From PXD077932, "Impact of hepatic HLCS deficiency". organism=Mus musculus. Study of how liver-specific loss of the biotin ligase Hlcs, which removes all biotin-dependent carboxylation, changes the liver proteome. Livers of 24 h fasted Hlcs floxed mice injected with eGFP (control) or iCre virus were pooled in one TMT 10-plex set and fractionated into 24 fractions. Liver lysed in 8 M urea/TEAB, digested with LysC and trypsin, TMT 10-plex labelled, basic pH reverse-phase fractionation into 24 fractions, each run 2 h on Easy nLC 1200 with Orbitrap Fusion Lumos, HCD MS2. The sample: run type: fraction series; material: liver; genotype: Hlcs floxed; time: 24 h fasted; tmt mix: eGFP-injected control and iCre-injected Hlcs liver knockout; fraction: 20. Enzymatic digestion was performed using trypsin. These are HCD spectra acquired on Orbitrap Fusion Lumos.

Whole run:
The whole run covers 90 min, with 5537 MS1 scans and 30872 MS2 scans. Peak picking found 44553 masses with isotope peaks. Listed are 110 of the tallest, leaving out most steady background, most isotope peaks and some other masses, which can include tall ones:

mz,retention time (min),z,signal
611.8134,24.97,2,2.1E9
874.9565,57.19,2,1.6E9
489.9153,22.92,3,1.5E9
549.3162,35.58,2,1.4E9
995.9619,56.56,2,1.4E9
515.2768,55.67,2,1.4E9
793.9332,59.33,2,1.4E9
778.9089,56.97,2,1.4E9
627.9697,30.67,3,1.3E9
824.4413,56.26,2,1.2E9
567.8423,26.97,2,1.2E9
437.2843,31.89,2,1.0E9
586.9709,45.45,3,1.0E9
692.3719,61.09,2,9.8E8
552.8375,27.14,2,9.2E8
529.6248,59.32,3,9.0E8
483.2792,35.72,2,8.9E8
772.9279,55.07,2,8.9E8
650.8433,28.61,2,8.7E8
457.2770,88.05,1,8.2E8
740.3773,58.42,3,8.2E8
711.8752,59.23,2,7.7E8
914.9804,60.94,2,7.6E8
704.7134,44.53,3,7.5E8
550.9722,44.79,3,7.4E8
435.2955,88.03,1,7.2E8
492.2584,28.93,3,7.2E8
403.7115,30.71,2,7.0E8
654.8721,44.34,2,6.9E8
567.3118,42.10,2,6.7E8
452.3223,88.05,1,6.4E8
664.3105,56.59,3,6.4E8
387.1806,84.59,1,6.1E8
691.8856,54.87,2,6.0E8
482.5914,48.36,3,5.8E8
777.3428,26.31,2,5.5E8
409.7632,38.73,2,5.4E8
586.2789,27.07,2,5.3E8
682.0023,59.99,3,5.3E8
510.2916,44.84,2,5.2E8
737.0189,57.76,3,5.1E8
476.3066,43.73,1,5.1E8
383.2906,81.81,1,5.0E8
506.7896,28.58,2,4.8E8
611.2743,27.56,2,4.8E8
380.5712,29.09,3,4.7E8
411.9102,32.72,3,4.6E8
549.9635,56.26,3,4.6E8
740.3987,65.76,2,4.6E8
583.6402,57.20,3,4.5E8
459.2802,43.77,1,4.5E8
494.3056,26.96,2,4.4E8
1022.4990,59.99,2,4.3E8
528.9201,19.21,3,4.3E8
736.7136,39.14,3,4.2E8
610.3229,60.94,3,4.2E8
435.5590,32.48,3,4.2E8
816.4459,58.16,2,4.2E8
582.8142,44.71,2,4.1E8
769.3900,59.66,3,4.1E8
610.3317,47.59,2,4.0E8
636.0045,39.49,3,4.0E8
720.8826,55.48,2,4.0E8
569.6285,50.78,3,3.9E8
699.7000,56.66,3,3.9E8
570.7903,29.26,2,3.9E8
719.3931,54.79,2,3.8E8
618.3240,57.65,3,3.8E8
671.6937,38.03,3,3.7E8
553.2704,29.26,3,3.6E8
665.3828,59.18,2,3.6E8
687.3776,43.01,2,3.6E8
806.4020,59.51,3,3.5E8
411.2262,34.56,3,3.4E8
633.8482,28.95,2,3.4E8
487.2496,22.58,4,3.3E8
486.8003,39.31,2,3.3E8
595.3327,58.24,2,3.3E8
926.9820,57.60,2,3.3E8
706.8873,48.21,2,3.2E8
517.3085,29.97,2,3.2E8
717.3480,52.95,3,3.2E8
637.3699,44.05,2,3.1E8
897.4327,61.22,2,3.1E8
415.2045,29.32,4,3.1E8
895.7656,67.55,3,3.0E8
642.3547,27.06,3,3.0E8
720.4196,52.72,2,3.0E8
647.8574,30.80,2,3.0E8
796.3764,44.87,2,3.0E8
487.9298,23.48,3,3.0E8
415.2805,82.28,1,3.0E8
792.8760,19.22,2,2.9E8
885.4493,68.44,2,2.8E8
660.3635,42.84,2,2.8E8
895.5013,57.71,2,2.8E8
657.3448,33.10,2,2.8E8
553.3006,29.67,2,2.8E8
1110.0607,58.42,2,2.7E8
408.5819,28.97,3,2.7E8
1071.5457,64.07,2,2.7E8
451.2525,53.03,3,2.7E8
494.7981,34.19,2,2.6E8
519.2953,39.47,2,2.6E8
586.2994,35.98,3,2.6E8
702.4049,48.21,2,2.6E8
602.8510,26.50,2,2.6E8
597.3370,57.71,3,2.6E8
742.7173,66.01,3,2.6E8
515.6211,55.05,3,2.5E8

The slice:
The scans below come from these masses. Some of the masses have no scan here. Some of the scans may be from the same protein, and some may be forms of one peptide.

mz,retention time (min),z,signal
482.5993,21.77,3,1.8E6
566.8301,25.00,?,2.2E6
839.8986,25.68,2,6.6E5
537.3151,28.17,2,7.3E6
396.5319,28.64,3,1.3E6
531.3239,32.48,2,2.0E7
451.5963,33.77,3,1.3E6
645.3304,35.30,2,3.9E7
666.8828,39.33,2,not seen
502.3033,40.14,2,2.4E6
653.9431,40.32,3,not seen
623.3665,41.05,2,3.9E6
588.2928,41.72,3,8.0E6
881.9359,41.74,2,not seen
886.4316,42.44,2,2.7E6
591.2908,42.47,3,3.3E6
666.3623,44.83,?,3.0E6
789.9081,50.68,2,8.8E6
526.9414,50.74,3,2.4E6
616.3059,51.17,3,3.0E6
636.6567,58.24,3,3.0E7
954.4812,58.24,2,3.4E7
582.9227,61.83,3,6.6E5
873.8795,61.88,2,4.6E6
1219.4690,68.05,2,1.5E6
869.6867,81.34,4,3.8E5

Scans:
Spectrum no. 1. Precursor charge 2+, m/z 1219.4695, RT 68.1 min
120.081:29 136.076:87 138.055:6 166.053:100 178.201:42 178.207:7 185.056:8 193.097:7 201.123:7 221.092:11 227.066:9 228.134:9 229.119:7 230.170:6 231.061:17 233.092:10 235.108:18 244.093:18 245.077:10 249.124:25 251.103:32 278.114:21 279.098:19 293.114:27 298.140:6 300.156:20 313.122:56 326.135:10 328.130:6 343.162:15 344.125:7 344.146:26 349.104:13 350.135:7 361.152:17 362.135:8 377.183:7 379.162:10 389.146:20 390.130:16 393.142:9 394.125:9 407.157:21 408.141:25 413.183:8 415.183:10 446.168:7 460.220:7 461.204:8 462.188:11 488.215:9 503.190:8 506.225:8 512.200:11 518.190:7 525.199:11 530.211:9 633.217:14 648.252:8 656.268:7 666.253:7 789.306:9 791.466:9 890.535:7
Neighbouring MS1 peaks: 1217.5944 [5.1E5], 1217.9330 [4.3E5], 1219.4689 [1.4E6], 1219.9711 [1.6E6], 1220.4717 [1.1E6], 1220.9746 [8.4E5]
Identified fragments: 166.053: y1 | 313.122: y2 | 231.061: b2 | 344.146: b3 | 415.183: b4 | 530.211: b5 | 249.124: y2-CH4SO | 326.135: b3-H2O | 512.200: b5-H2O | 789.306: b8-H2O | 244.093: int(EGG) | 278.114: int(YGG) | 300.156: int(DLA) | 343.162: int(VQD) | 350.135: int(ADY) | 377.183: int(GGYV) | 390.130: int(DYE-H2O) | 393.142: int(DYGG) | 407.157: int(QDY) | 408.141: int(DYE) | 506.225: int(YVQD) | 120.081: F immonium | 136.076: Y immonium
Hits:
1) DDLADYGGYEGGYVQDYEDFM[+15.9949]: 80%
2) something unlisted: 20%
Source protein: Eukaryotic translation initiation factor 3 subunit J-A (Eif3j1, Q3UGC7) (or a close relative), if the peptide is right

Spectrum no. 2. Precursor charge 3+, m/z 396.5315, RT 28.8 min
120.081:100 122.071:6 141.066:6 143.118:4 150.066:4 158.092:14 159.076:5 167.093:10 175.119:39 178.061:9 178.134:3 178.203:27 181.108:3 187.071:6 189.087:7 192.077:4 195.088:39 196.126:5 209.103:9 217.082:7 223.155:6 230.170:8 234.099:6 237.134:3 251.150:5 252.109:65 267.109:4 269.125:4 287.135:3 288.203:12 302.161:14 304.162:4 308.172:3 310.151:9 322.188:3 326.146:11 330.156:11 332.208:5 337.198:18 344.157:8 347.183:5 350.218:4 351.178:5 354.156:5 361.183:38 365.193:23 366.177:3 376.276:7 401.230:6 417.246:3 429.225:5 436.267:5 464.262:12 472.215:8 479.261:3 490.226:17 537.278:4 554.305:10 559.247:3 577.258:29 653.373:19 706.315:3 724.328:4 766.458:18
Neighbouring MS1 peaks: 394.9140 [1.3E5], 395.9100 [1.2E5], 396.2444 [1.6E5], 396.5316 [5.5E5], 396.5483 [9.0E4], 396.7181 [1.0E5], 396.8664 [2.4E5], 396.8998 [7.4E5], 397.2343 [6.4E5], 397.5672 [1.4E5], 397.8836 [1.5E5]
Identified fragments: 175.119: y1 | 304.162: y2 | 361.183: y3 | 490.226: y4 | 577.258: y5 | 724.328: y6 | 195.088: b2 | 252.109: b3 | 365.193: b4 | 464.262: b5 | 158.092: y1-NH3 | 287.135: y2-NH3 | 344.157: y3-NH3 | 472.215: y4-H2O | 559.247: y5-H2O | 706.315: y6-H2O | 354.156: y6-NH3(2+) | 234.099: b3-H2O | 347.183: b4-H2O | 167.093: a2 | 337.198: a4 | 436.267: a5 | 159.076: int(EG-CO) | 187.071: int(EG) | 189.087: int(SE-CO) | 217.082: int(SE) | 308.172: int(HGI) | 417.246: int(GIVF) | 120.081: F immonium
Hits:
1) GHGIVFSEGER: 99%
Source protein: Cytochrome P450 2C44 (Cyp2c23, E9Q5K4)

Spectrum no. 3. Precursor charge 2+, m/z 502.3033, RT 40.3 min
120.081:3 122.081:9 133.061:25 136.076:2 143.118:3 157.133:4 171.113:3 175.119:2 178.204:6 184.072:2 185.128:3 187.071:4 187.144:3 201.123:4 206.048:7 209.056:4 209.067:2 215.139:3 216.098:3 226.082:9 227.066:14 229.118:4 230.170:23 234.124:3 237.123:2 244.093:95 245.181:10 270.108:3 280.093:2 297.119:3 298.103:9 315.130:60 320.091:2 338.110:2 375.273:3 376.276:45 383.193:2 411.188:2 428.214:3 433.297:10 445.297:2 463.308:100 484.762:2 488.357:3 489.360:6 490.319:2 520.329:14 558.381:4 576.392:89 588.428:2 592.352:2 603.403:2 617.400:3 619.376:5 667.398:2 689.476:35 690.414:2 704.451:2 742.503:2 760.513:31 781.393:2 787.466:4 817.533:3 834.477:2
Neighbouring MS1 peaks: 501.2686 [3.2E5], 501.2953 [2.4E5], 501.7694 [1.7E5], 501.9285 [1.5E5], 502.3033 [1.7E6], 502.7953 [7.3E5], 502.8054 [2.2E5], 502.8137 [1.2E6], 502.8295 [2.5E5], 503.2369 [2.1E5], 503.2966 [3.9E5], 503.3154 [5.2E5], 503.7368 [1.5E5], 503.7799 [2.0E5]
Identified fragments: 376.276: y1 | 463.308: y2 | 576.392: y3 | 689.476: y4 | 760.513: y5 | 244.093: b2 | 315.130: b3 | 428.214: b4 | 445.297: y2-H2O | 558.381: y3-H2O | 742.503: y5-H2O | 226.082: b2-H2O | 227.066: b2-NH3 | 297.119: b3-H2O | 298.103: b3-NH3 | 411.188: b4-NH3 | 216.098: a2 | 157.133: int(AL-CO) | 185.128: int(AL) | 201.123: int(LS) | 230.170: whole tag
Hits:
1) DQALLSK[+229.1629]: 99%
Source protein: E3 ubiquitin-protein ligase UBR4 (Ubr4, A2AN08)

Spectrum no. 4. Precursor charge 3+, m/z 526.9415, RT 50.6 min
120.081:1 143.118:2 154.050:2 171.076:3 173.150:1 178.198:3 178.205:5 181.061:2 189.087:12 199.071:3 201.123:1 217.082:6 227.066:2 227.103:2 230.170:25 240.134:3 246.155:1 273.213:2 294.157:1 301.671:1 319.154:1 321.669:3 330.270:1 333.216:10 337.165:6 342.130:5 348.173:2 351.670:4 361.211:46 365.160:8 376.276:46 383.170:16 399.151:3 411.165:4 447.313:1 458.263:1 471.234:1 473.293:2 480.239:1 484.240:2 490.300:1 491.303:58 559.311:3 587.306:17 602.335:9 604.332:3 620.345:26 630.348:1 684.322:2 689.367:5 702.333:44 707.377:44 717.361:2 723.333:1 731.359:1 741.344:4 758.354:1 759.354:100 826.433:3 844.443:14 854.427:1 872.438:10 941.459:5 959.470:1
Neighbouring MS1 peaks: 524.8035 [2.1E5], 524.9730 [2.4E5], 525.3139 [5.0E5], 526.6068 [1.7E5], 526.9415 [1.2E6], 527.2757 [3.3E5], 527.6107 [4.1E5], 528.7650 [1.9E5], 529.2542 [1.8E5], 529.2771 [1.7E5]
Identified fragments: 376.276: y1 | 491.303: y2 | 246.155: y2(2+) | 620.345: y3 | 707.377: y4 | 361.211: b1 | 458.263: b2 | 587.306: b3 | 702.333: b4 | 759.354: b5 | 872.438: b6 | 959.470: b7 | 473.293: y2-H2O | 602.335: y3-H2O | 301.671: y3-H2O(2+) | 689.367: y4-H2O | 684.322: b4-H2O | 741.344: b5-H2O | 854.427: b6-H2O | 941.459: b7-H2O | 333.216: a1 | 559.311: a3 | 731.359: a5 | 844.443: a6 | 189.087: int(SE-CO) | 199.071: int(SE-H2O) | 201.123: int(LS) | 217.082: int(SE) | 227.103: int(PE) | 342.130: int(PED) | 399.151: int(PEDG) | 230.170: whole tag
Hits:
1) [+229.1629]-MPEDGLSEDK[+229.1629]: 99%
Source protein: Caldesmon 1 (Cald1, E9QA15)

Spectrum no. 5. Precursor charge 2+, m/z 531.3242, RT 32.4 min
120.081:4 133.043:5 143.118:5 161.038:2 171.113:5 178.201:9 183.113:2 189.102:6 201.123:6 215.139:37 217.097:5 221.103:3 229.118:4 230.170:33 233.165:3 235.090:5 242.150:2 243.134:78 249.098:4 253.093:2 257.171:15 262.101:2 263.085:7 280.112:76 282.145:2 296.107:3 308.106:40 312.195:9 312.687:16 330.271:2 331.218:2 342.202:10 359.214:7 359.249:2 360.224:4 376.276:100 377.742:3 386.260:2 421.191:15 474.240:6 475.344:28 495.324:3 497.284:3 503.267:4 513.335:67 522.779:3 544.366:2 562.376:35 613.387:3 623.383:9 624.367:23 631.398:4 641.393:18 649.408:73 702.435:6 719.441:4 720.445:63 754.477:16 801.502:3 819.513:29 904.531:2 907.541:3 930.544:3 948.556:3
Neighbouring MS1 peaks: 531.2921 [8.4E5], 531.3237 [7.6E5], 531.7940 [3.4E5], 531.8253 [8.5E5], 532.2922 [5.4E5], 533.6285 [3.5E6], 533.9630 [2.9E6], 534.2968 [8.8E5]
Identified fragments: 376.276: y1 | 475.344: y2 | 562.376: y3 | 649.408: y4 | 720.445: y5 | 819.513: y6 | 948.556: y7 | 243.134: b2 | 342.202: b3 | 359.249: y1-NH3 | 544.366: y3-H2O | 631.398: y4-H2O | 702.435: y5-H2O | 801.502: y6-H2O | 930.544: y7-H2O | 215.139: a2 | 143.118: int(VA-CO) | 171.113: int(VA) | 201.123: int(EV-CO) | 229.118: int(EV) | 230.170: whole tag
Hits:
1) IEVASSVK[+229.1629]: 99%
Source protein: Sarcoplasmic/endoplasmic reticulum calcium ATPase 2 (Atp2a2, O55143)

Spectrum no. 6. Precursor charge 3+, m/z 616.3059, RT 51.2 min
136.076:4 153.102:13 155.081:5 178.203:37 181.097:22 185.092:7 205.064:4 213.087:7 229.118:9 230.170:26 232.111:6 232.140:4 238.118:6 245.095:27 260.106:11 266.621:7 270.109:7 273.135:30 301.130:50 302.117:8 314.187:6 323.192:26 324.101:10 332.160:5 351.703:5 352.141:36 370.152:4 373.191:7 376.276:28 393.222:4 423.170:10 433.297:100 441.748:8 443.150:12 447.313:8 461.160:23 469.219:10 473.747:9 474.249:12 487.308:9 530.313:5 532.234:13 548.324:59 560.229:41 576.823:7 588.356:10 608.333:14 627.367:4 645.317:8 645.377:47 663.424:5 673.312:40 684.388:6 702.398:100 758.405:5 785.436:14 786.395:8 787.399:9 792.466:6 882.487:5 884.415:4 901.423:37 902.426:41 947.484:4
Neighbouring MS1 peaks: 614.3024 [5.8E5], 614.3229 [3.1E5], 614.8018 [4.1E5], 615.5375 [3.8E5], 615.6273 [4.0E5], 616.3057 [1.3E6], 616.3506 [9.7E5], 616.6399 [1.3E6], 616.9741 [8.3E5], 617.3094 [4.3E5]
Identified fragments: 376.276: y1 | 433.297: y2 | 548.324: y3 | 645.377: y4 | 323.192: y4(2+) | 702.398: y5 | 351.703: y5(2+) | 473.747: y7(2+) | 301.130: b2 | 461.160: b3 | 560.229: b4 | 673.312: b5 | 786.395: b6 | 901.423: b7 | 530.313: y3-H2O | 627.367: y4-H2O | 314.187: y4-H2O(2+) | 684.388: y5-H2O | 785.436: y6-CH4SO | 882.487: y7-CH4SO | 441.748: y7-CH4SO(2+) | 443.150: b3-H2O | 273.135: a2 | 532.234: a4 | 645.317: a5 | 758.405: a6 | 155.081: int(GP) | 185.092: int(DP-CO) | 205.064: int(M[+15.9949]G) | 213.087: int(DP) | 229.118: int(LD) | 232.111: int(C[+57.0215]V-CO) | 245.095: int(PM[+15.9949]) | 260.106: int(C[+57.0215]V) | 270.109: int(GPD) | 302.117: int(PM[+15.9949]G) | 324.101: int(YC[+57.0215]) | 373.191: int(C[+57.0215]VI) | 423.170: int(YC[+57.0215]V) | 136.076: Y immonium | 230.170: whole tag | 902.426: b7 13C
Hits:
1) HYC[+57.0215]VILDPM[+15.9949]GPDGK[+229.1629]: 90%
2) HYC[+57.0215]VILDP[+15.9949]MGPDGK[+229.1629]: 5%
Too few site-determining ions to place the modification firmly.
Source protein: Major vault protein (Mvp, Q9EQK5)

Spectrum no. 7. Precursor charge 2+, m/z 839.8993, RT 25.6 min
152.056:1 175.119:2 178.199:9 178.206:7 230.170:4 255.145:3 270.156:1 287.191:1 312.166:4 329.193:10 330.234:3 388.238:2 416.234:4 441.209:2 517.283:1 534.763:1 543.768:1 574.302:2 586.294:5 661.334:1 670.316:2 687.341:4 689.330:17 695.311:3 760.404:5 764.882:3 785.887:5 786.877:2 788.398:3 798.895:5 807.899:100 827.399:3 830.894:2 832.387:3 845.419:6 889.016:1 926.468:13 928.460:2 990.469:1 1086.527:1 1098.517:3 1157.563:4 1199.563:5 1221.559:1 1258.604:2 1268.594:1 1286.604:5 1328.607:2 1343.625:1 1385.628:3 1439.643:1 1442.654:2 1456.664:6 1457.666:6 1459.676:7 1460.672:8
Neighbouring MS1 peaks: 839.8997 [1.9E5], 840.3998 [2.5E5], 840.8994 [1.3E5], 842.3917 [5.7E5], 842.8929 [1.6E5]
Identified fragments: 175.119: y1 | 329.193: y3 | 586.294: y6 | 687.341: y7 | 990.469: y10 | 287.191: b1 | 416.234: b2 | 517.283: b3 | 574.302: b4 | 689.330: b5 | 788.398: b6 | 845.419: b7 | 1221.559: b11 | 255.145: y2-NH3 | 312.166: y3-NH3 | 441.209: y4-NH3 | 670.316: y7-NH3 | 827.399: y9-CH4SO | 926.468: y10-CH4SO | 1098.517: y12-CH4SO | 1199.563: y13-CH4SO | 1328.607: y14-CH4SO | 928.460: b8-CH4SO | 1086.527: b10-CH4SO | 1157.563: b11-CH4SO | 1286.604: b12-CH4SO | 1343.625: b13-CH4SO | 388.238: a2 | 661.334: a5 | 760.404: a6 | 807.899: prec-CH4SO(2+) | 830.894: prec-H2O(2+) | 230.170: whole tag
Hits:
1) [+229.1629]-GETGDVGM[+15.9949]TGAEGPR: 99%
Source protein: Adiponectin (Adipoq, Q60994)

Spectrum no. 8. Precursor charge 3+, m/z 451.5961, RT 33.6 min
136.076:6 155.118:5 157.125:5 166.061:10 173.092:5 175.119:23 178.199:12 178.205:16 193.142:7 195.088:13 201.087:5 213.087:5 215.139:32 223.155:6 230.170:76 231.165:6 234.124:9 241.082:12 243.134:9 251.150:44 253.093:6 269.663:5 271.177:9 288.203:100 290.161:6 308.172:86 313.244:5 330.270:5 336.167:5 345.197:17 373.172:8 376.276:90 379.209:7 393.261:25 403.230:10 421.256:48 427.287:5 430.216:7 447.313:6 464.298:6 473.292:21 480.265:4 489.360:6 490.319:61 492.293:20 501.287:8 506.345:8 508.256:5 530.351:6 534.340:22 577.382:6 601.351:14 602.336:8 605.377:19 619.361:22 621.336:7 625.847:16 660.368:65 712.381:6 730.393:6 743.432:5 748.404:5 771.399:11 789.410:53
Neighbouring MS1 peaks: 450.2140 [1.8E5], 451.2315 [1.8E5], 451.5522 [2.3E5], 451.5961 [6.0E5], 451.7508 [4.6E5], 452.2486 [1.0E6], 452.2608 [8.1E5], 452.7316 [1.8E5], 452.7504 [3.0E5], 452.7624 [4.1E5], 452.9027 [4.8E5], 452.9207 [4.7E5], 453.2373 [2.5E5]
Identified fragments: 376.276: y1 | 490.319: y2 | 619.361: y3 | 748.404: y4 | 251.150: b2 | 308.172: b3 | 421.256: b4 | 534.340: b5 | 605.377: b6 | 473.292: y2-NH3 | 601.351: y3-H2O | 602.336: y3-NH3 | 730.393: y4-H2O | 290.161: b3-H2O | 223.155: a2 | 393.261: a4 | 506.345: a5 | 577.382: a6 | 230.170: whole tag
Hits:
1) IHGIIAEENK[+229.1629]: 99%
Source protein: TBC1 domain family member 9B (Tbc1d9b, Q5SVR0)

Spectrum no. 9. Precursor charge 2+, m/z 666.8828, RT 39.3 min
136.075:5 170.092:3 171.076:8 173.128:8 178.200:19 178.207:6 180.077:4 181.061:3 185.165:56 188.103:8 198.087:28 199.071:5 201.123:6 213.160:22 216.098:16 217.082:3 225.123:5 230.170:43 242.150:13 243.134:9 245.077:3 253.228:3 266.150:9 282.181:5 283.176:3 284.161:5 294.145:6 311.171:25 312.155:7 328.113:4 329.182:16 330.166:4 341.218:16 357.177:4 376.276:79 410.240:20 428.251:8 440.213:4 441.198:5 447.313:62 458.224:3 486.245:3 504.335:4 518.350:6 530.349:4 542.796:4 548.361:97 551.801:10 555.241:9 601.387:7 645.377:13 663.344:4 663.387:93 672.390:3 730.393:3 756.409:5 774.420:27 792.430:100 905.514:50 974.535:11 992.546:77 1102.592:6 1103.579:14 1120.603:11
Identified fragments: 376.276: y1 | 447.313: y2 | 548.361: y3 | 663.387: y4 | 792.430: y5 | 905.514: y6 | 992.546: y7 | 1120.603: y8 | 213.160: b2 | 341.218: b3 | 428.251: b4 | 530.349: y3-H2O | 645.377: y4-H2O | 774.420: y5-H2O | 974.535: y7-H2O | 1102.592: y8-H2O | 1103.579: y8-NH3 | 551.801: y8-H2O(2+) | 410.240: b4-H2O | 185.165: a2 | 173.128: int(SL-CO) | 188.103: int(QS-CO) | 198.087: int(QS-H2O) | 199.071: int(DT-H2O) | 201.123: int(SL) | 216.098: int(QS) | 217.082: int(DT) | 225.123: int(LE-H2O) | 242.150: int(IQ) | 243.134: int(LE) | 245.077: int(ED) | 311.171: int(IQS-H2O) | 312.155: int(SLE-H2O) | 329.182: int(IQS) | 330.166: int(SLE) | 458.224: int(QSLE) | 230.170: whole tag
Hits:
1) VIQSLEDTAK[+229.1629]: 99%
Source protein: TBC1 domain family member 9B (Tbc1d9b, Q5SVR0)

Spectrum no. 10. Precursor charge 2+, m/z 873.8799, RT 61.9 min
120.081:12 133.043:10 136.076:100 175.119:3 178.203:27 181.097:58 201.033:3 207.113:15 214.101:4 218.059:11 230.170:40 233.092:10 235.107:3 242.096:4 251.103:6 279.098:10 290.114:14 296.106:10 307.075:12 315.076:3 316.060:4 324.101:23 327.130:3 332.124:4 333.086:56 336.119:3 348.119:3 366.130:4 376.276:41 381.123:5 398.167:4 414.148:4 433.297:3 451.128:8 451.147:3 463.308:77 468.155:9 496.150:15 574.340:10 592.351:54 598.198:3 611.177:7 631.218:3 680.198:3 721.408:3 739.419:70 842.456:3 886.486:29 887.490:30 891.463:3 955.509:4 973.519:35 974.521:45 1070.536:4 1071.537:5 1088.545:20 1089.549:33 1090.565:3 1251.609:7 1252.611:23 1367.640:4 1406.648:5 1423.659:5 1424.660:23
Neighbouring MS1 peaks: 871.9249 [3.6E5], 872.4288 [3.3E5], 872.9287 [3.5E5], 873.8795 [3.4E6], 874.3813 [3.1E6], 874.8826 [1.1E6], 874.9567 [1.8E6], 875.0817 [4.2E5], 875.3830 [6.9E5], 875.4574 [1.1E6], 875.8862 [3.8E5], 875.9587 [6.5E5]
Identified fragments: 376.276: y1 | 463.308: y2 | 592.351: y3 | 739.419: y4 | 886.486: y5 | 973.519: y6 | 1088.545: y7 | 1251.609: y8 | 1423.659: y10 | 324.101: b2 | 381.123: b3 | 496.150: b4 | 574.340: y3-H2O | 721.408: y4-H2O | 955.509: y6-H2O | 1070.536: y7-H2O | 296.106: a2 | 468.155: a4 | 207.113: int(SF-CO) | 218.059: int(C[+57.0215]G) | 235.107: int(SF) | 251.103: int(DY-CO) | 279.098: int(DY) | 333.086: int(C[+57.0215]GD) | 336.119: int(GDY) | 348.119: int(YDS-H2O) | 366.130: int(YDS) | 451.147: int(GDYD) | 120.081: F immonium | 133.043: C(cam) immonium | 136.076: Y immonium | 230.170: whole tag | 887.490: y5 13C
Hits:
1) YC[+57.0215]GDYDSFFESK[+229.1629]: 99%
Source protein: SH3 domain-binding glutamic acid-rich-like protein 2 (Sh3bgrl2, Q8BG73)

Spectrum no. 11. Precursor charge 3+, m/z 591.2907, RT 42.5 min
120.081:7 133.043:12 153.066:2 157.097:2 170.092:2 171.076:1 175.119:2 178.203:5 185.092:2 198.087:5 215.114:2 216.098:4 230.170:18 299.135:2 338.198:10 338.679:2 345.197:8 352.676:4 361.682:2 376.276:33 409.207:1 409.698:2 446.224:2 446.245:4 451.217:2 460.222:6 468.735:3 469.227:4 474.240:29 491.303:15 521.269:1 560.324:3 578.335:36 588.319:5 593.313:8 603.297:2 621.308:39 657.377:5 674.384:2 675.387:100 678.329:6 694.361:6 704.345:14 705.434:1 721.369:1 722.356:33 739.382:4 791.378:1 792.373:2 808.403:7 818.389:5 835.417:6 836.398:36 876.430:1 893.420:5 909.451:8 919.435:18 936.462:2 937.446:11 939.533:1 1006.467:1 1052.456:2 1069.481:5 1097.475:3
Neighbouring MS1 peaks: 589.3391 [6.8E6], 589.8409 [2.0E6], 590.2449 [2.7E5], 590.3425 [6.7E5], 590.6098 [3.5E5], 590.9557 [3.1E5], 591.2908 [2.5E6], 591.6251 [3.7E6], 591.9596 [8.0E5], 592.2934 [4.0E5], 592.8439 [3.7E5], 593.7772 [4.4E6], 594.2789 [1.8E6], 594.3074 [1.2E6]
Identified fragments: 376.276: y1 | 491.303: y2 | 578.335: y3 | 675.387: y4 | 338.198: y4(2+) | 835.417: y5 | 936.462: y6 | 468.735: y6(2+) | 345.197: b1 | 474.240: b2 | 621.308: b3 | 722.356: b4 | 836.398: b5 | 937.446: b6 | 1097.475: b7 | 560.324: y3-H2O | 657.377: y4-H2O | 409.207: y5-H2O(2+) | 409.698: y5-NH3(2+) | 460.222: y6-NH3(2+) | 603.297: b3-H2O | 704.345: b4-H2O | 818.389: b5-H2O | 919.435: b6-H2O | 446.245: a2 | 593.313: a3 | 694.361: a4 | 808.403: a5 | 909.451: a6 | 1069.481: a7 | 157.097: int(PS-CO) | 185.092: int(PS) | 198.087: int(TN-H2O) | 216.098: int(TN) | 120.081: F immonium | 133.043: C(cam) immonium | 230.170: whole tag
Hits:
1) [+229.1629]-DEFTNTC[+57.0215]PSDK[+229.1629]: 99%
Source protein: Chloride intracellular channel protein 4 (Clic4, Q9QYB1)

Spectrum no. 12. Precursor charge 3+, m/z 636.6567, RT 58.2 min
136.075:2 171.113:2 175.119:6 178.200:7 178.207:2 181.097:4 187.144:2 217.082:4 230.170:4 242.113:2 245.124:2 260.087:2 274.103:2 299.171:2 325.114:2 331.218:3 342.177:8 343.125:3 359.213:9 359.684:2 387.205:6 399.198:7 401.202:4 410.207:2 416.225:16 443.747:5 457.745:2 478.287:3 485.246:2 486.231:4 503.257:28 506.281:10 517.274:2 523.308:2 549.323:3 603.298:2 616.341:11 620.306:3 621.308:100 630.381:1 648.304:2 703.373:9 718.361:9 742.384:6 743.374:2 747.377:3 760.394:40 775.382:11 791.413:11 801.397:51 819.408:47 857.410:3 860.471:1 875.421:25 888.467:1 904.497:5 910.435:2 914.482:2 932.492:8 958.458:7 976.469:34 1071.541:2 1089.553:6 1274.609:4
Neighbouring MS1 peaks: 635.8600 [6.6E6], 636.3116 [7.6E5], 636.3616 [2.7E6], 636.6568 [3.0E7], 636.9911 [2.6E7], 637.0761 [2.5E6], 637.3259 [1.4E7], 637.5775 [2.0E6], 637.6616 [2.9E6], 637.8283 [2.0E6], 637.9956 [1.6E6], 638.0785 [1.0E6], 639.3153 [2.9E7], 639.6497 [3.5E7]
Identified fragments: 175.119: y1 | 416.225: y4 | 503.257: y5 | 616.341: y6 | 703.373: y7 | 760.394: y8 | 875.421: y9 | 976.469: y10 | 1089.553: y11 | 775.382: y15(2+) | 359.213: b1 | 506.281: b2 | 621.308: b3 | 718.361: b4 | 819.408: b5 | 932.492: b6 | 245.124: y2-NH3 | 342.177: y3-NH3 | 399.198: y4-NH3 | 485.246: y5-H2O | 486.231: y5-NH3 | 742.384: y8-H2O | 743.374: y8-NH3 | 857.410: y9-H2O | 958.458: y10-H2O | 1071.541: y11-H2O | 603.298: b3-H2O | 801.397: b5-H2O | 914.482: b6-H2O | 1274.609: b10-H2O | 331.218: a1 | 478.287: a2 | 791.413: a5 | 904.497: a6 | 217.082: int(TD) | 242.113: int(SGP) | 260.087: int(DGS) | 274.103: int(TDG) | 230.170: whole tag
Hits:
1) [+229.1629]-EFDPTITDGSLSGPSR: 99%
Source protein: Caldesmon 1 (Cald1, E9QA15)

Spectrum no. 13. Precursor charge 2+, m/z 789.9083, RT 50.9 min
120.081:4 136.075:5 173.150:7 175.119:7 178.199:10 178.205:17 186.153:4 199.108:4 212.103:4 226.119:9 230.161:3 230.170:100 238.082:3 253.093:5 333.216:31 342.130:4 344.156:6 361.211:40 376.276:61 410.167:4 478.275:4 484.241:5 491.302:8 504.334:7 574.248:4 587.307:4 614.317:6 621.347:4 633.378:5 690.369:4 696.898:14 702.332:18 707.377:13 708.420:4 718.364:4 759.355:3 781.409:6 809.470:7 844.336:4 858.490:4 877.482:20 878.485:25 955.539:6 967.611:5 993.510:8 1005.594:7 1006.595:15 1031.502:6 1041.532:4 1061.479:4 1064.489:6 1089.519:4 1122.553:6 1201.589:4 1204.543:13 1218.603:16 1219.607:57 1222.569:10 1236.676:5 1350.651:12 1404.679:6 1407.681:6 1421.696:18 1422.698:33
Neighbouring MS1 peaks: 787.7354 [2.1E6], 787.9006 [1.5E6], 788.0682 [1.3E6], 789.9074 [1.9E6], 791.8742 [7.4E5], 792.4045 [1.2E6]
Same neutral mass as scan 4, at another charge and at about the same time. Recurring here: scan 4's b1, b3, b4, b5, y1, y2 and y4.
Identified fragments: 376.276: y1 | 491.302: y2 | 707.377: y4 | 877.482: y6 | 1218.603: y9 | 361.211: b1 | 587.307: b3 | 702.332: b4 | 759.355: b5 | 1201.589: y9-NH3 | 333.216: a1 | 342.130: int(PED) | 230.170: whole tag
Hits:
1) [+229.1629]-MPEDGLSEDK[+229.1629]: 99%
Source protein: Caldesmon 1 (Cald1, E9QA15)

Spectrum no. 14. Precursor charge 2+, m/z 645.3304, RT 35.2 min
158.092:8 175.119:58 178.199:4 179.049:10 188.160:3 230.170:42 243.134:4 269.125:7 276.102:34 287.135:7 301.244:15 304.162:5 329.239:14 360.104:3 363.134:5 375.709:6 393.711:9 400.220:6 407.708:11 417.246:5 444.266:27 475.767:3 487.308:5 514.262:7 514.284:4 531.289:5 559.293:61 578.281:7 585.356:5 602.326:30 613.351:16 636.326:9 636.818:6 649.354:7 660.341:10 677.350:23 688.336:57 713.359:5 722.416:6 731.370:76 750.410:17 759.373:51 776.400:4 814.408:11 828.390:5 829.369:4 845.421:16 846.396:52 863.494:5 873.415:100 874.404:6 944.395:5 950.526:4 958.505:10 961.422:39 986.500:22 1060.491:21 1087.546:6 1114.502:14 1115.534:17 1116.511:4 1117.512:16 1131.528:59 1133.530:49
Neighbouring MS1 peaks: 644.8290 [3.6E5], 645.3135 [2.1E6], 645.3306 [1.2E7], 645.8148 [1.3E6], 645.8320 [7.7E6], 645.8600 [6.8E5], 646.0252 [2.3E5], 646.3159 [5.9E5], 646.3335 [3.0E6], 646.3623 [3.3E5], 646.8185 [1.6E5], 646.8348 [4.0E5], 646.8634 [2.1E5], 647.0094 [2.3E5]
Identified fragments: 175.119: y1 | 304.162: y2 | 417.246: y3 | 531.289: y4 | 602.326: y5 | 731.370: y6 | 846.396: y7 | 961.422: y8 | 329.239: b1 | 444.266: b2 | 559.293: b3 | 688.336: b4 | 759.373: b5 | 873.415: b6 | 986.500: b7 | 1115.534: b8 | 158.092: y1-NH3 | 287.135: y2-NH3 | 400.220: y3-NH3 | 514.262: y4-NH3 | 713.359: y6-H2O | 828.390: y7-H2O | 829.369: y7-NH3 | 944.395: y8-NH3 | 301.244: a1 | 660.341: a4 | 845.421: a6 | 958.505: a7 | 1087.546: a8 | 636.326: prec-H2O(2+) | 636.818: prec-NH3(2+) | 243.134: int(LE) | 360.104: int(DDE) | 230.170: whole tag
Hits:
1) [+229.1629]-VDDEANLER: 99%
Source protein: All-trans-retinol dehydrogenase [NAD(+)] ADH4 (Adh4, Q9QYY9)

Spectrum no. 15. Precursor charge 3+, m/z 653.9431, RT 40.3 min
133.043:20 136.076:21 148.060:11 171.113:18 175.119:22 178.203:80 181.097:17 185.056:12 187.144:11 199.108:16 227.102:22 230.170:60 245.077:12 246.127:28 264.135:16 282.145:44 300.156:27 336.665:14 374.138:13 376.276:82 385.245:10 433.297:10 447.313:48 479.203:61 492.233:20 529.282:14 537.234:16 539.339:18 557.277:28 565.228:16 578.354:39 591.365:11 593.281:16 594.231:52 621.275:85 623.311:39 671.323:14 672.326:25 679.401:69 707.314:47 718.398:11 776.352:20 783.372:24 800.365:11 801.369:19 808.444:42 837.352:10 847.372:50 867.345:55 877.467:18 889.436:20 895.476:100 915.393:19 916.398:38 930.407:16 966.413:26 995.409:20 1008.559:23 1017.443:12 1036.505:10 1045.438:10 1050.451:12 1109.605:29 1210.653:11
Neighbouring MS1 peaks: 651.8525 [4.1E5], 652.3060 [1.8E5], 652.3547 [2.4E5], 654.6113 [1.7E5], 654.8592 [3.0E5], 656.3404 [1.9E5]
Identified fragments: 175.119: y1 | 479.203: y4 | 594.231: y5 | 707.314: y6 | 867.345: y7 | 966.413: y8 | 492.233: b2 | 621.275: b3 | 847.372: b5 | 557.277: b3-CH4SO | 783.372: b5-CH4SO | 930.407: b6-CH4SO | 593.281: a3 | 374.138: int(M[+15.9949]EP) | 133.043: C(cam) immonium | 230.170: whole tag
Hits:
1) [+229.1629]-DM[+15.9949]EPEM[+15.9949]VC[+57.0215]IDSC[+57.0215]GR: 99%
Source protein: Exosome complex component RRP40 (Exosc3, Q7TQK4)

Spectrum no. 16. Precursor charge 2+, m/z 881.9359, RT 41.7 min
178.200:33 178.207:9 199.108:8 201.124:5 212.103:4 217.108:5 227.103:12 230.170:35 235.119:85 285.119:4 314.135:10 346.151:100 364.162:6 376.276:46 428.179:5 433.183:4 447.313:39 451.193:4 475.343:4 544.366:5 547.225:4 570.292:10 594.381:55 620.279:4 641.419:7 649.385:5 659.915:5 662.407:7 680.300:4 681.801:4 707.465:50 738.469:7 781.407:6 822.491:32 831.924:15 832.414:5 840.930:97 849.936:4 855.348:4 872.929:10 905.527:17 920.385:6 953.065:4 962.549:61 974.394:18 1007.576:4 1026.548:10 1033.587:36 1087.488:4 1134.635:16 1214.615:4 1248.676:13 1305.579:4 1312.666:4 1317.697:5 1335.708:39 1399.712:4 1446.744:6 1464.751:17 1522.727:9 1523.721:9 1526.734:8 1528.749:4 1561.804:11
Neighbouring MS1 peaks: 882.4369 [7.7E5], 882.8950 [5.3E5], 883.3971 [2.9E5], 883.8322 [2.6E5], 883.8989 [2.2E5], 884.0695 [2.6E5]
Identified fragments: 376.276: y1 | 447.313: y2 | 594.381: y3 | 707.465: y4 | 822.491: y5 | 1026.548: y7 | 1312.666: y10 | 1399.712: y11 | 1528.749: y12 | 235.119: b2 | 364.162: b3 | 451.193: b4 | 905.527: y6-CH4SO | 962.549: y7-CH4SO | 1033.587: y8-CH4SO | 1134.635: y9-CH4SO | 1248.676: y10-CH4SO | 1335.708: y11-CH4SO | 1464.751: y12-CH4SO | 1561.804: y13-CH4SO | 217.108: b2-H2O | 346.151: b3-H2O | 433.183: b4-H2O | 547.225: b5-H2O | 849.936: prec-CH4SO(2+) | 872.929: prec-H2O(2+) | 199.108: int(PE-CO) | 227.103: int(PE) | 314.135: int(PES) | 428.179: int(PESN) | 230.170: whole tag
Hits:
1) HPESNTAGM[+15.9949]DIFAK[+229.1629]: 99%
Source protein: Chloride intracellular channel protein 4 (Clic4, Q9QYB1)

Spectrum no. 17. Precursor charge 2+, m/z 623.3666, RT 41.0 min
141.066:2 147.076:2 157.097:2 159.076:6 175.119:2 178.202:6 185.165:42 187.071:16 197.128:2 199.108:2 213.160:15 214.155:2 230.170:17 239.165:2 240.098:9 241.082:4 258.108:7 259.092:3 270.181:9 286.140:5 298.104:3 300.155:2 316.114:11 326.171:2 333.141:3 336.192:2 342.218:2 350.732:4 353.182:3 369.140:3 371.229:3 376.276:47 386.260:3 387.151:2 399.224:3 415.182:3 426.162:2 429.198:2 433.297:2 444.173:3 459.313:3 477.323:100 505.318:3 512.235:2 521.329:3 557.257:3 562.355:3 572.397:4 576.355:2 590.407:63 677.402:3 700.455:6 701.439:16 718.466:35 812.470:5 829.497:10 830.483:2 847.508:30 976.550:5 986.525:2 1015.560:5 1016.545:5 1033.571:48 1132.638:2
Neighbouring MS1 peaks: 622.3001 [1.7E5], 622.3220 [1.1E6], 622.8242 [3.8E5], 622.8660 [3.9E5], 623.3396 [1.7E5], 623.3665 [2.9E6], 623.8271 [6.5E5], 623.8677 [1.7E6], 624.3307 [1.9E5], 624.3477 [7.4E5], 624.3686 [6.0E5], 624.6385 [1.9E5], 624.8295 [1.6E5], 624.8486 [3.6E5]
Identified fragments: 376.276: y1 | 477.323: y2 | 590.407: y3 | 718.466: y4 | 847.508: y5 | 976.550: y6 | 1033.571: y7 | 1132.638: y8 | 213.160: b2 | 270.181: b3 | 399.224: b4 | 459.313: y2-H2O | 572.397: y3-H2O | 700.455: y4-H2O | 701.439: y4-NH3 | 350.732: y4-H2O(2+) | 829.497: y5-H2O | 830.483: y5-NH3 | 1015.560: y7-H2O | 1016.545: y7-NH3 | 185.165: a2 | 371.229: a4 | 157.097: int(VG) | 159.076: int(GE-CO) | 187.071: int(GE) | 240.098: int(EQ-H2O) | 241.082: int(EE-H2O) | 258.108: int(EQ) | 259.092: int(EE) | 286.140: int(VGE) | 298.104: int(GEE-H2O) | 316.114: int(GEE) | 369.140: int(EEQ-H2O) | 387.151: int(EEQ) | 415.182: int(VGEE) | 444.173: int(GEEQ) | 230.170: whole tag
Hits:
1) LVGEEQLTK[+229.1629]: 99%
Source protein: Ataxin-10 (Atxn10, P28658)

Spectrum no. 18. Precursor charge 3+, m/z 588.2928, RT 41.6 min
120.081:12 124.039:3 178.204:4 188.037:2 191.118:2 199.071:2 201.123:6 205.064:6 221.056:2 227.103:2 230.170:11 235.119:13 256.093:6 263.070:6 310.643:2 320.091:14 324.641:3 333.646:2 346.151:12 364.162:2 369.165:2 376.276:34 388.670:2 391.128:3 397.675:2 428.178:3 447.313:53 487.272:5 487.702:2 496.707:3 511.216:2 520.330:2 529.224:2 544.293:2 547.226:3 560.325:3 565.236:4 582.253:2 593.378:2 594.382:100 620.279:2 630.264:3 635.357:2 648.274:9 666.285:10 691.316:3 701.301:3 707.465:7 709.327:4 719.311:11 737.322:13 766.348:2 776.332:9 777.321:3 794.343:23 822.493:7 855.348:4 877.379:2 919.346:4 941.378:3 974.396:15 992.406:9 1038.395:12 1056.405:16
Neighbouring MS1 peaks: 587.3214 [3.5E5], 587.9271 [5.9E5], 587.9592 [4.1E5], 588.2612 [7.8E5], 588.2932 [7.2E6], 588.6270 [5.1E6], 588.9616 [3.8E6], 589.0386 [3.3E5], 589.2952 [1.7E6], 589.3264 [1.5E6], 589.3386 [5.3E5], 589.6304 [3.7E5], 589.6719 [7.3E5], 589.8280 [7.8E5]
The same neutral mass as scan 16, in a different charge state and at about the same time. The peaks in common include scan 16's b2, b3, y1, y2, y3, y4 and y5.
Identified fragments: 376.276: y1 | 447.313: y2 | 594.382: y3 | 707.465: y4 | 822.493: y5 | 235.119: b2 | 364.162: b3 | 565.236: b5 | 666.285: b6 | 333.646: b6(2+) | 737.322: b7 | 369.165: b7(2+) | 794.343: b8 | 397.675: b8(2+) | 941.378: b9 | 1056.405: b10 | 346.151: b3-H2O | 547.226: b5-H2O | 648.274: b6-H2O | 324.641: b6-H2O(2+) | 719.311: b7-H2O | 776.332: b8-H2O | 777.321: b8-NH3 | 388.670: b8-H2O(2+) | 877.379: b9-CH4SO | 992.406: b10-CH4SO | 1038.395: b10-H2O | 709.327: a7 | 766.348: a8 | 205.064: int(GM[+15.9949]) | 227.103: int(PE) | 263.070: int(M[+15.9949]D) | 320.091: int(GM[+15.9949]D) | 391.128: int(AGM[+15.9949]D) | 428.178: int(PESN) | 529.224: int(PESNT) | 120.081: F immonium | 230.170: whole tag
Hits:
1) HPESNTAGM[+15.9949]DIFAK[+229.1629]: 99%
Source protein: Chloride intracellular channel protein 4 (Clic4, Q9QYB1)

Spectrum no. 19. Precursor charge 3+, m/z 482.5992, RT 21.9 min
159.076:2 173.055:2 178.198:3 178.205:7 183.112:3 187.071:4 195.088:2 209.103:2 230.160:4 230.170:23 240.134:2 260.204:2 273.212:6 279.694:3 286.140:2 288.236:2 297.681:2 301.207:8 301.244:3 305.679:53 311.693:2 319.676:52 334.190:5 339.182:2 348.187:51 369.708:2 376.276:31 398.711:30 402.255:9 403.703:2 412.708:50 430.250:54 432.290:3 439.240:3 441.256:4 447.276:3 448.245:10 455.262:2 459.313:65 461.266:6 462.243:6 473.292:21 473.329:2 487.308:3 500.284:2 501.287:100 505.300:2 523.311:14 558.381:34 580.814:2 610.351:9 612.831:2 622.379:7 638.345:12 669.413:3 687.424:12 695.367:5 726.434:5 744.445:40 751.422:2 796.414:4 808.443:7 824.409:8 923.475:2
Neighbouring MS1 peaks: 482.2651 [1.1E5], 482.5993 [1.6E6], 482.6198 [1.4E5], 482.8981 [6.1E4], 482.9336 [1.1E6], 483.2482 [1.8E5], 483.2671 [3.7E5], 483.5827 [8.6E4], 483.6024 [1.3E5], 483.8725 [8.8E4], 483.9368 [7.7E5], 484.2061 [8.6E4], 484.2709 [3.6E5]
Identified fragments: 376.276: y1 | 523.311: y2 | 622.379: y3 | 311.693: y3(2+) | 751.422: y4 | 808.443: y5 | 301.207: b1 | 430.250: b2 | 501.287: b3 | 638.345: b4 | 319.676: b4(2+) | 695.367: b5 | 348.187: b5(2+) | 824.409: b6 | 412.708: b6(2+) | 923.475: b7 | 462.243: b7(2+) | 459.313: y2-CH4SO | 505.300: y2-H2O | 558.381: y3-CH4SO | 279.694: y3-CH4SO(2+) | 687.424: y4-CH4SO | 744.445: y5-CH4SO | 339.182: b5-H2O(2+) | 403.703: b6-H2O(2+) | 273.212: a1 | 402.255: a2 | 473.292: a3 | 610.351: a4 | 796.414: a6 | 461.266: prec-CH4SO(3+) | 159.076: int(GE-CO) | 187.071: int(GE) | 195.088: int(HG) | 209.103: int(AH) | 286.140: int(GEV) | 230.170: whole tag
Hits:
1) [+229.1629]-AEAHGEVM[+15.9949]K[+229.1629]: 99%
Source protein: Family with sequence similarity 98, member C (Fam98c, E9PYD1)

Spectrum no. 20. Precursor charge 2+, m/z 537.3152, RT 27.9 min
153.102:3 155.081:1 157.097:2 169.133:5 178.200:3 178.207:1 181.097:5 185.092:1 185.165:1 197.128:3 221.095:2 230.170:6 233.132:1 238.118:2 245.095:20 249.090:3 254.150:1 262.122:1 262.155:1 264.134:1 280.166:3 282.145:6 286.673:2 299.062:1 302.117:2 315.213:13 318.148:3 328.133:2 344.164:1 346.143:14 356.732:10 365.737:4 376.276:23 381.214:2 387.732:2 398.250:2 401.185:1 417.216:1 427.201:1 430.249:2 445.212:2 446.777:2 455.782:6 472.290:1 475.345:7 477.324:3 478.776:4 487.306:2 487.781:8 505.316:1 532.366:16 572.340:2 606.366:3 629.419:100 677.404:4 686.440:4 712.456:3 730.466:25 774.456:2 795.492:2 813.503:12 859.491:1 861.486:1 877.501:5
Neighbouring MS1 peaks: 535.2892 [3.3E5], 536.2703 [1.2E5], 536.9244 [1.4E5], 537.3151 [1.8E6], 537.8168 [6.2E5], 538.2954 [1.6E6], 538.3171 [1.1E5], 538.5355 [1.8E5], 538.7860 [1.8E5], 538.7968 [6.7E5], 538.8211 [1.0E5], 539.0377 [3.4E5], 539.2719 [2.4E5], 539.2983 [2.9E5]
Identified fragments: 376.276: y1 | 475.345: y2 | 532.366: y3 | 629.419: y4 | 315.213: y4(2+) | 730.466: y5 | 365.737: y5(2+) | 877.501: y6 | 487.781: y7(2+) | 197.128: b2 | 344.164: b3 | 445.212: b4 | 712.456: y5-H2O | 356.732: y5-H2O(2+) | 813.503: y6-CH4SO | 859.491: y6-H2O | 430.249: y6-H2O(2+) | 455.782: y7-CH4SO(2+) | 478.776: y7-H2O(2+) | 280.166: b3-CH4SO | 381.214: b4-CH4SO | 427.201: b4-H2O | 169.133: a2 | 417.216: a4 | 505.316: prec-CH4SO(2+) | 155.081: int(PG) | 157.097: int(GV) | 221.095: int(M[+15.9949]T-CO) | 245.095: int(PM[+15.9949]) | 249.090: int(M[+15.9949]T) | 254.150: int(PGV) | 328.133: int(PM[+15.9949]T-H2O) | 346.143: int(PM[+15.9949]T) | 230.170: whole tag
Hits:
1) VPM[+15.9949]TPGVK[+229.1629]: 99%
Source protein: Sarcoplasmic/endoplasmic reticulum calcium ATPase 2 (Atp2a2, O55143)

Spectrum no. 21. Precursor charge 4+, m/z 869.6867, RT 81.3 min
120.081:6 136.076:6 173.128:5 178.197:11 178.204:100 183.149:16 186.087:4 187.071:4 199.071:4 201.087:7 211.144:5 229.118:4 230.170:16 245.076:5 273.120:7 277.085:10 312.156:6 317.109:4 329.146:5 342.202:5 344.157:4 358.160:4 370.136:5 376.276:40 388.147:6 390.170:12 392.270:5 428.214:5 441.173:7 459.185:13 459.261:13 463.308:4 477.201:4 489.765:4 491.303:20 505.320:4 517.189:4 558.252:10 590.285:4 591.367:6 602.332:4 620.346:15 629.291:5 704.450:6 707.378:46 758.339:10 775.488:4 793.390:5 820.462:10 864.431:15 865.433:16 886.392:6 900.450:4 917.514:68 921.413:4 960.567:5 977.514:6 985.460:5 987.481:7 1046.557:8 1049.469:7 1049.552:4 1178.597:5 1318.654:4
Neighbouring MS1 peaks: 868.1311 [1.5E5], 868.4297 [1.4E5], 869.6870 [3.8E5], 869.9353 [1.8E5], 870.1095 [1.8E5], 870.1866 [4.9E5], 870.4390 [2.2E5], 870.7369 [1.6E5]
Identified fragments: 376.276: y1 | 491.303: y2 | 620.346: y3 | 707.378: y4 | 820.462: y5 | 917.514: y6 | 459.261: y6(2+) | 1046.557: y7 | 317.109: b4 | 388.147: b5 | 459.185: b6 | 558.252: b7 | 629.291: b8 | 758.339: b9 | 886.392: b10 | 985.460: b11 | 602.332: y3-H2O | 370.136: b5-H2O | 441.173: b6-H2O | 865.433: prec-NH3(4+) | 183.149: int(PL-CO) | 186.087: int(NA) | 201.087: int(AE) | 211.144: int(PL) | 229.118: int(LD) | 245.076: int(DE) | 273.120: int(SNA) | 277.085: int(M[+15.9949]E) | 329.146: int(AEQ) | 342.202: int(ILD) | 358.160: int(LDE) | 390.170: int(IM[+15.9949]E) | 428.214: int(VAEQ) | 477.201: int(SIM[+15.9949]E) | 230.170: whole tag
Hits:
1) DSGGAAVAEQVLSIM[+15.9949]EIILDESNAEPLSEDK[+229.1629]: 99%
Source protein: E3 ubiquitin-protein ligase UBR4 (Ubr4, A2AN08)

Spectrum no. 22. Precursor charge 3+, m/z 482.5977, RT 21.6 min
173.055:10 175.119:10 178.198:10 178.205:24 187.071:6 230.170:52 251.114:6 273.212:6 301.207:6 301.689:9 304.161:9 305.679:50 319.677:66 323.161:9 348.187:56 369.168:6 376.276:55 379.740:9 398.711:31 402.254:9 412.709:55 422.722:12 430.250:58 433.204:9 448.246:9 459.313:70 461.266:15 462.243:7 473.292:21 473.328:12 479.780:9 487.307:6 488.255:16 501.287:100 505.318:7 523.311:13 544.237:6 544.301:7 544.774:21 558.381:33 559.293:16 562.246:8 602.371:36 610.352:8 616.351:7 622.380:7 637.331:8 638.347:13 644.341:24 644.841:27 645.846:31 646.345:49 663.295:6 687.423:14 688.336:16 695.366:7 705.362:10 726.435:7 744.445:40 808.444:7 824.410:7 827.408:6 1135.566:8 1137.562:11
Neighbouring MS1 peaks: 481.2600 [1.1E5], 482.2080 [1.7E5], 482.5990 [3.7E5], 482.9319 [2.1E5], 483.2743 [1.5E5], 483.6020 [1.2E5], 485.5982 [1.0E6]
Same precursor as scan 19 and at about the same time. The peaks in common include that scan's b5(2+), b6, b6(2+), b7(2+), y1, y2, y3 and y5.
Identified fragments: 376.276: y1 | 523.311: y2 | 622.380: y3 | 808.444: y5 | 301.207: b1 | 430.250: b2 | 501.287: b3 | 638.347: b4 | 319.677: b4(2+) | 695.366: b5 | 348.187: b5(2+) | 824.410: b6 | 412.709: b6(2+) | 462.243: b7(2+) | 459.313: y2-CH4SO | 558.381: y3-CH4SO | 687.423: y4-CH4SO | 744.445: y5-CH4SO | 273.212: a1 | 402.254: a2 | 473.292: a3 | 610.352: a4 | 461.266: prec-CH4SO(3+) | 230.170: whole tag
Hits:
1) [+229.1629]-AEAHGEVM[+15.9949]K[+229.1629]: 99%
Source protein: Family with sequence similarity 98, member C (Fam98c, E9PYD1)

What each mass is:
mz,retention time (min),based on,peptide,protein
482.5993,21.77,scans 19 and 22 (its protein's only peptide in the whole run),[+229.1629]-AEAHGEVM[+15.9949]K[+229.1629],Fam98c (rests on one peptide)
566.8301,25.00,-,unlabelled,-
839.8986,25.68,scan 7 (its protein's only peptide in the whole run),[+229.1629]-GETGDVGM[+15.9949]TGAEGPR,Adipoq (rests on one peptide)
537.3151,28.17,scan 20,VPM[+15.9949]TPGVK[+229.1629],Atp2a2
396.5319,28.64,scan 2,GHGIVFSEGER,Cyp2c23
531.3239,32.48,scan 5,IEVASSVK[+229.1629],Atp2a2
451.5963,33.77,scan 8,IHGIIAEENK[+229.1629],Tbc1d9b
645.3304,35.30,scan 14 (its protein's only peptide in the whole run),[+229.1629]-VDDEANLER,Adh4 (rests on one peptide)
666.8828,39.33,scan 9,VIQSLEDTAK[+229.1629],Tbc1d9b
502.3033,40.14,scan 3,DQALLSK[+229.1629],Ubr4
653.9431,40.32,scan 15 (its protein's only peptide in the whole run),[+229.1629]-DM[+15.9949]EPEM[+15.9949]VC[+57.0215]IDSC[+57.0215]GR,Exosc3 (rests on one peptide)
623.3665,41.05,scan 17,LVGEEQLTK[+229.1629],Atxn10
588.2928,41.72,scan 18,HPESNTAGM[+15.9949]DIFAK[+229.1629],Clic4
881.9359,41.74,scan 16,HPESNTAGM[+15.9949]DIFAK[+229.1629],Clic4
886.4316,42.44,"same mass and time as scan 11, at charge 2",[+229.1629]-DEFTNTC[+57.0215]PSDK[+229.1629],Clic4
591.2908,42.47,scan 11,[+229.1629]-DEFTNTC[+57.0215]PSDK[+229.1629],Clic4
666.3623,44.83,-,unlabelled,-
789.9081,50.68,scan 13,[+229.1629]-MPEDGLSEDK[+229.1629],Cald1
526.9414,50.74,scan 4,[+229.1629]-MPEDGLSEDK[+229.1629],Cald1
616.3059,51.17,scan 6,HYC[+57.0215]VILDPM[+15.9949]GPDGK[+229.1629] (site uncertain),Mvp
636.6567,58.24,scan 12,[+229.1629]-EFDPTITDGSLSGPSR,Cald1
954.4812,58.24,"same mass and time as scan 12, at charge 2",[+229.1629]-EFDPTITDGSLSGPSR,Cald1
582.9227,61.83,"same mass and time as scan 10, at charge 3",YC[+57.0215]GDYDSFFESK[+229.1629],Sh3bgrl2
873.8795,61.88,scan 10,YC[+57.0215]GDYDSFFESK[+229.1629],Sh3bgrl2
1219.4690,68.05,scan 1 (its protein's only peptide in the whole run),DDLADYGGYEGGYVQDYEDFM[+15.9949] (uncertain),"Eif3j1 (or a close relative), if the peptide is right (rests on one peptide)"
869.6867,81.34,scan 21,DSGGAAVAEQVLSIM[+15.9949]EIILDESNAEPLSEDK[+229.1629],Ubr4

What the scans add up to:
- Scans 3 and 21: 2 peptides of E3 ubiquitin-protein ligase UBR4 (Ubr4, A2AN08). These scans cover residues 2542-2548 and 4549-4579 of its 5180 residues.
- Scans 4, 12 and 13: 2 peptides of Caldesmon 1 (Cald1, E9QA15). These scans cover residues 120-135 and 598-607 of its 768 residues.
- Scans 5 and 20: 2 peptides of Sarcoplasmic/endoplasmic reticulum calcium ATPase 2 (Atp2a2, O55143). These scans cover residues 534-541 and 604-611 of its 1044 residues.
- Scans 8 and 9: 2 peptides of TBC1 domain family member 9B (Tbc1d9b, Q5SVR0). These scans cover residues 115-124 and 794-803 of its 1263 residues.
- Scans 11, 16 and 18: 2 peptides of Chloride intracellular channel protein 4 (Clic4, Q9QYB1). These scans cover residues 111-124 and 228-238 of its 253 residues.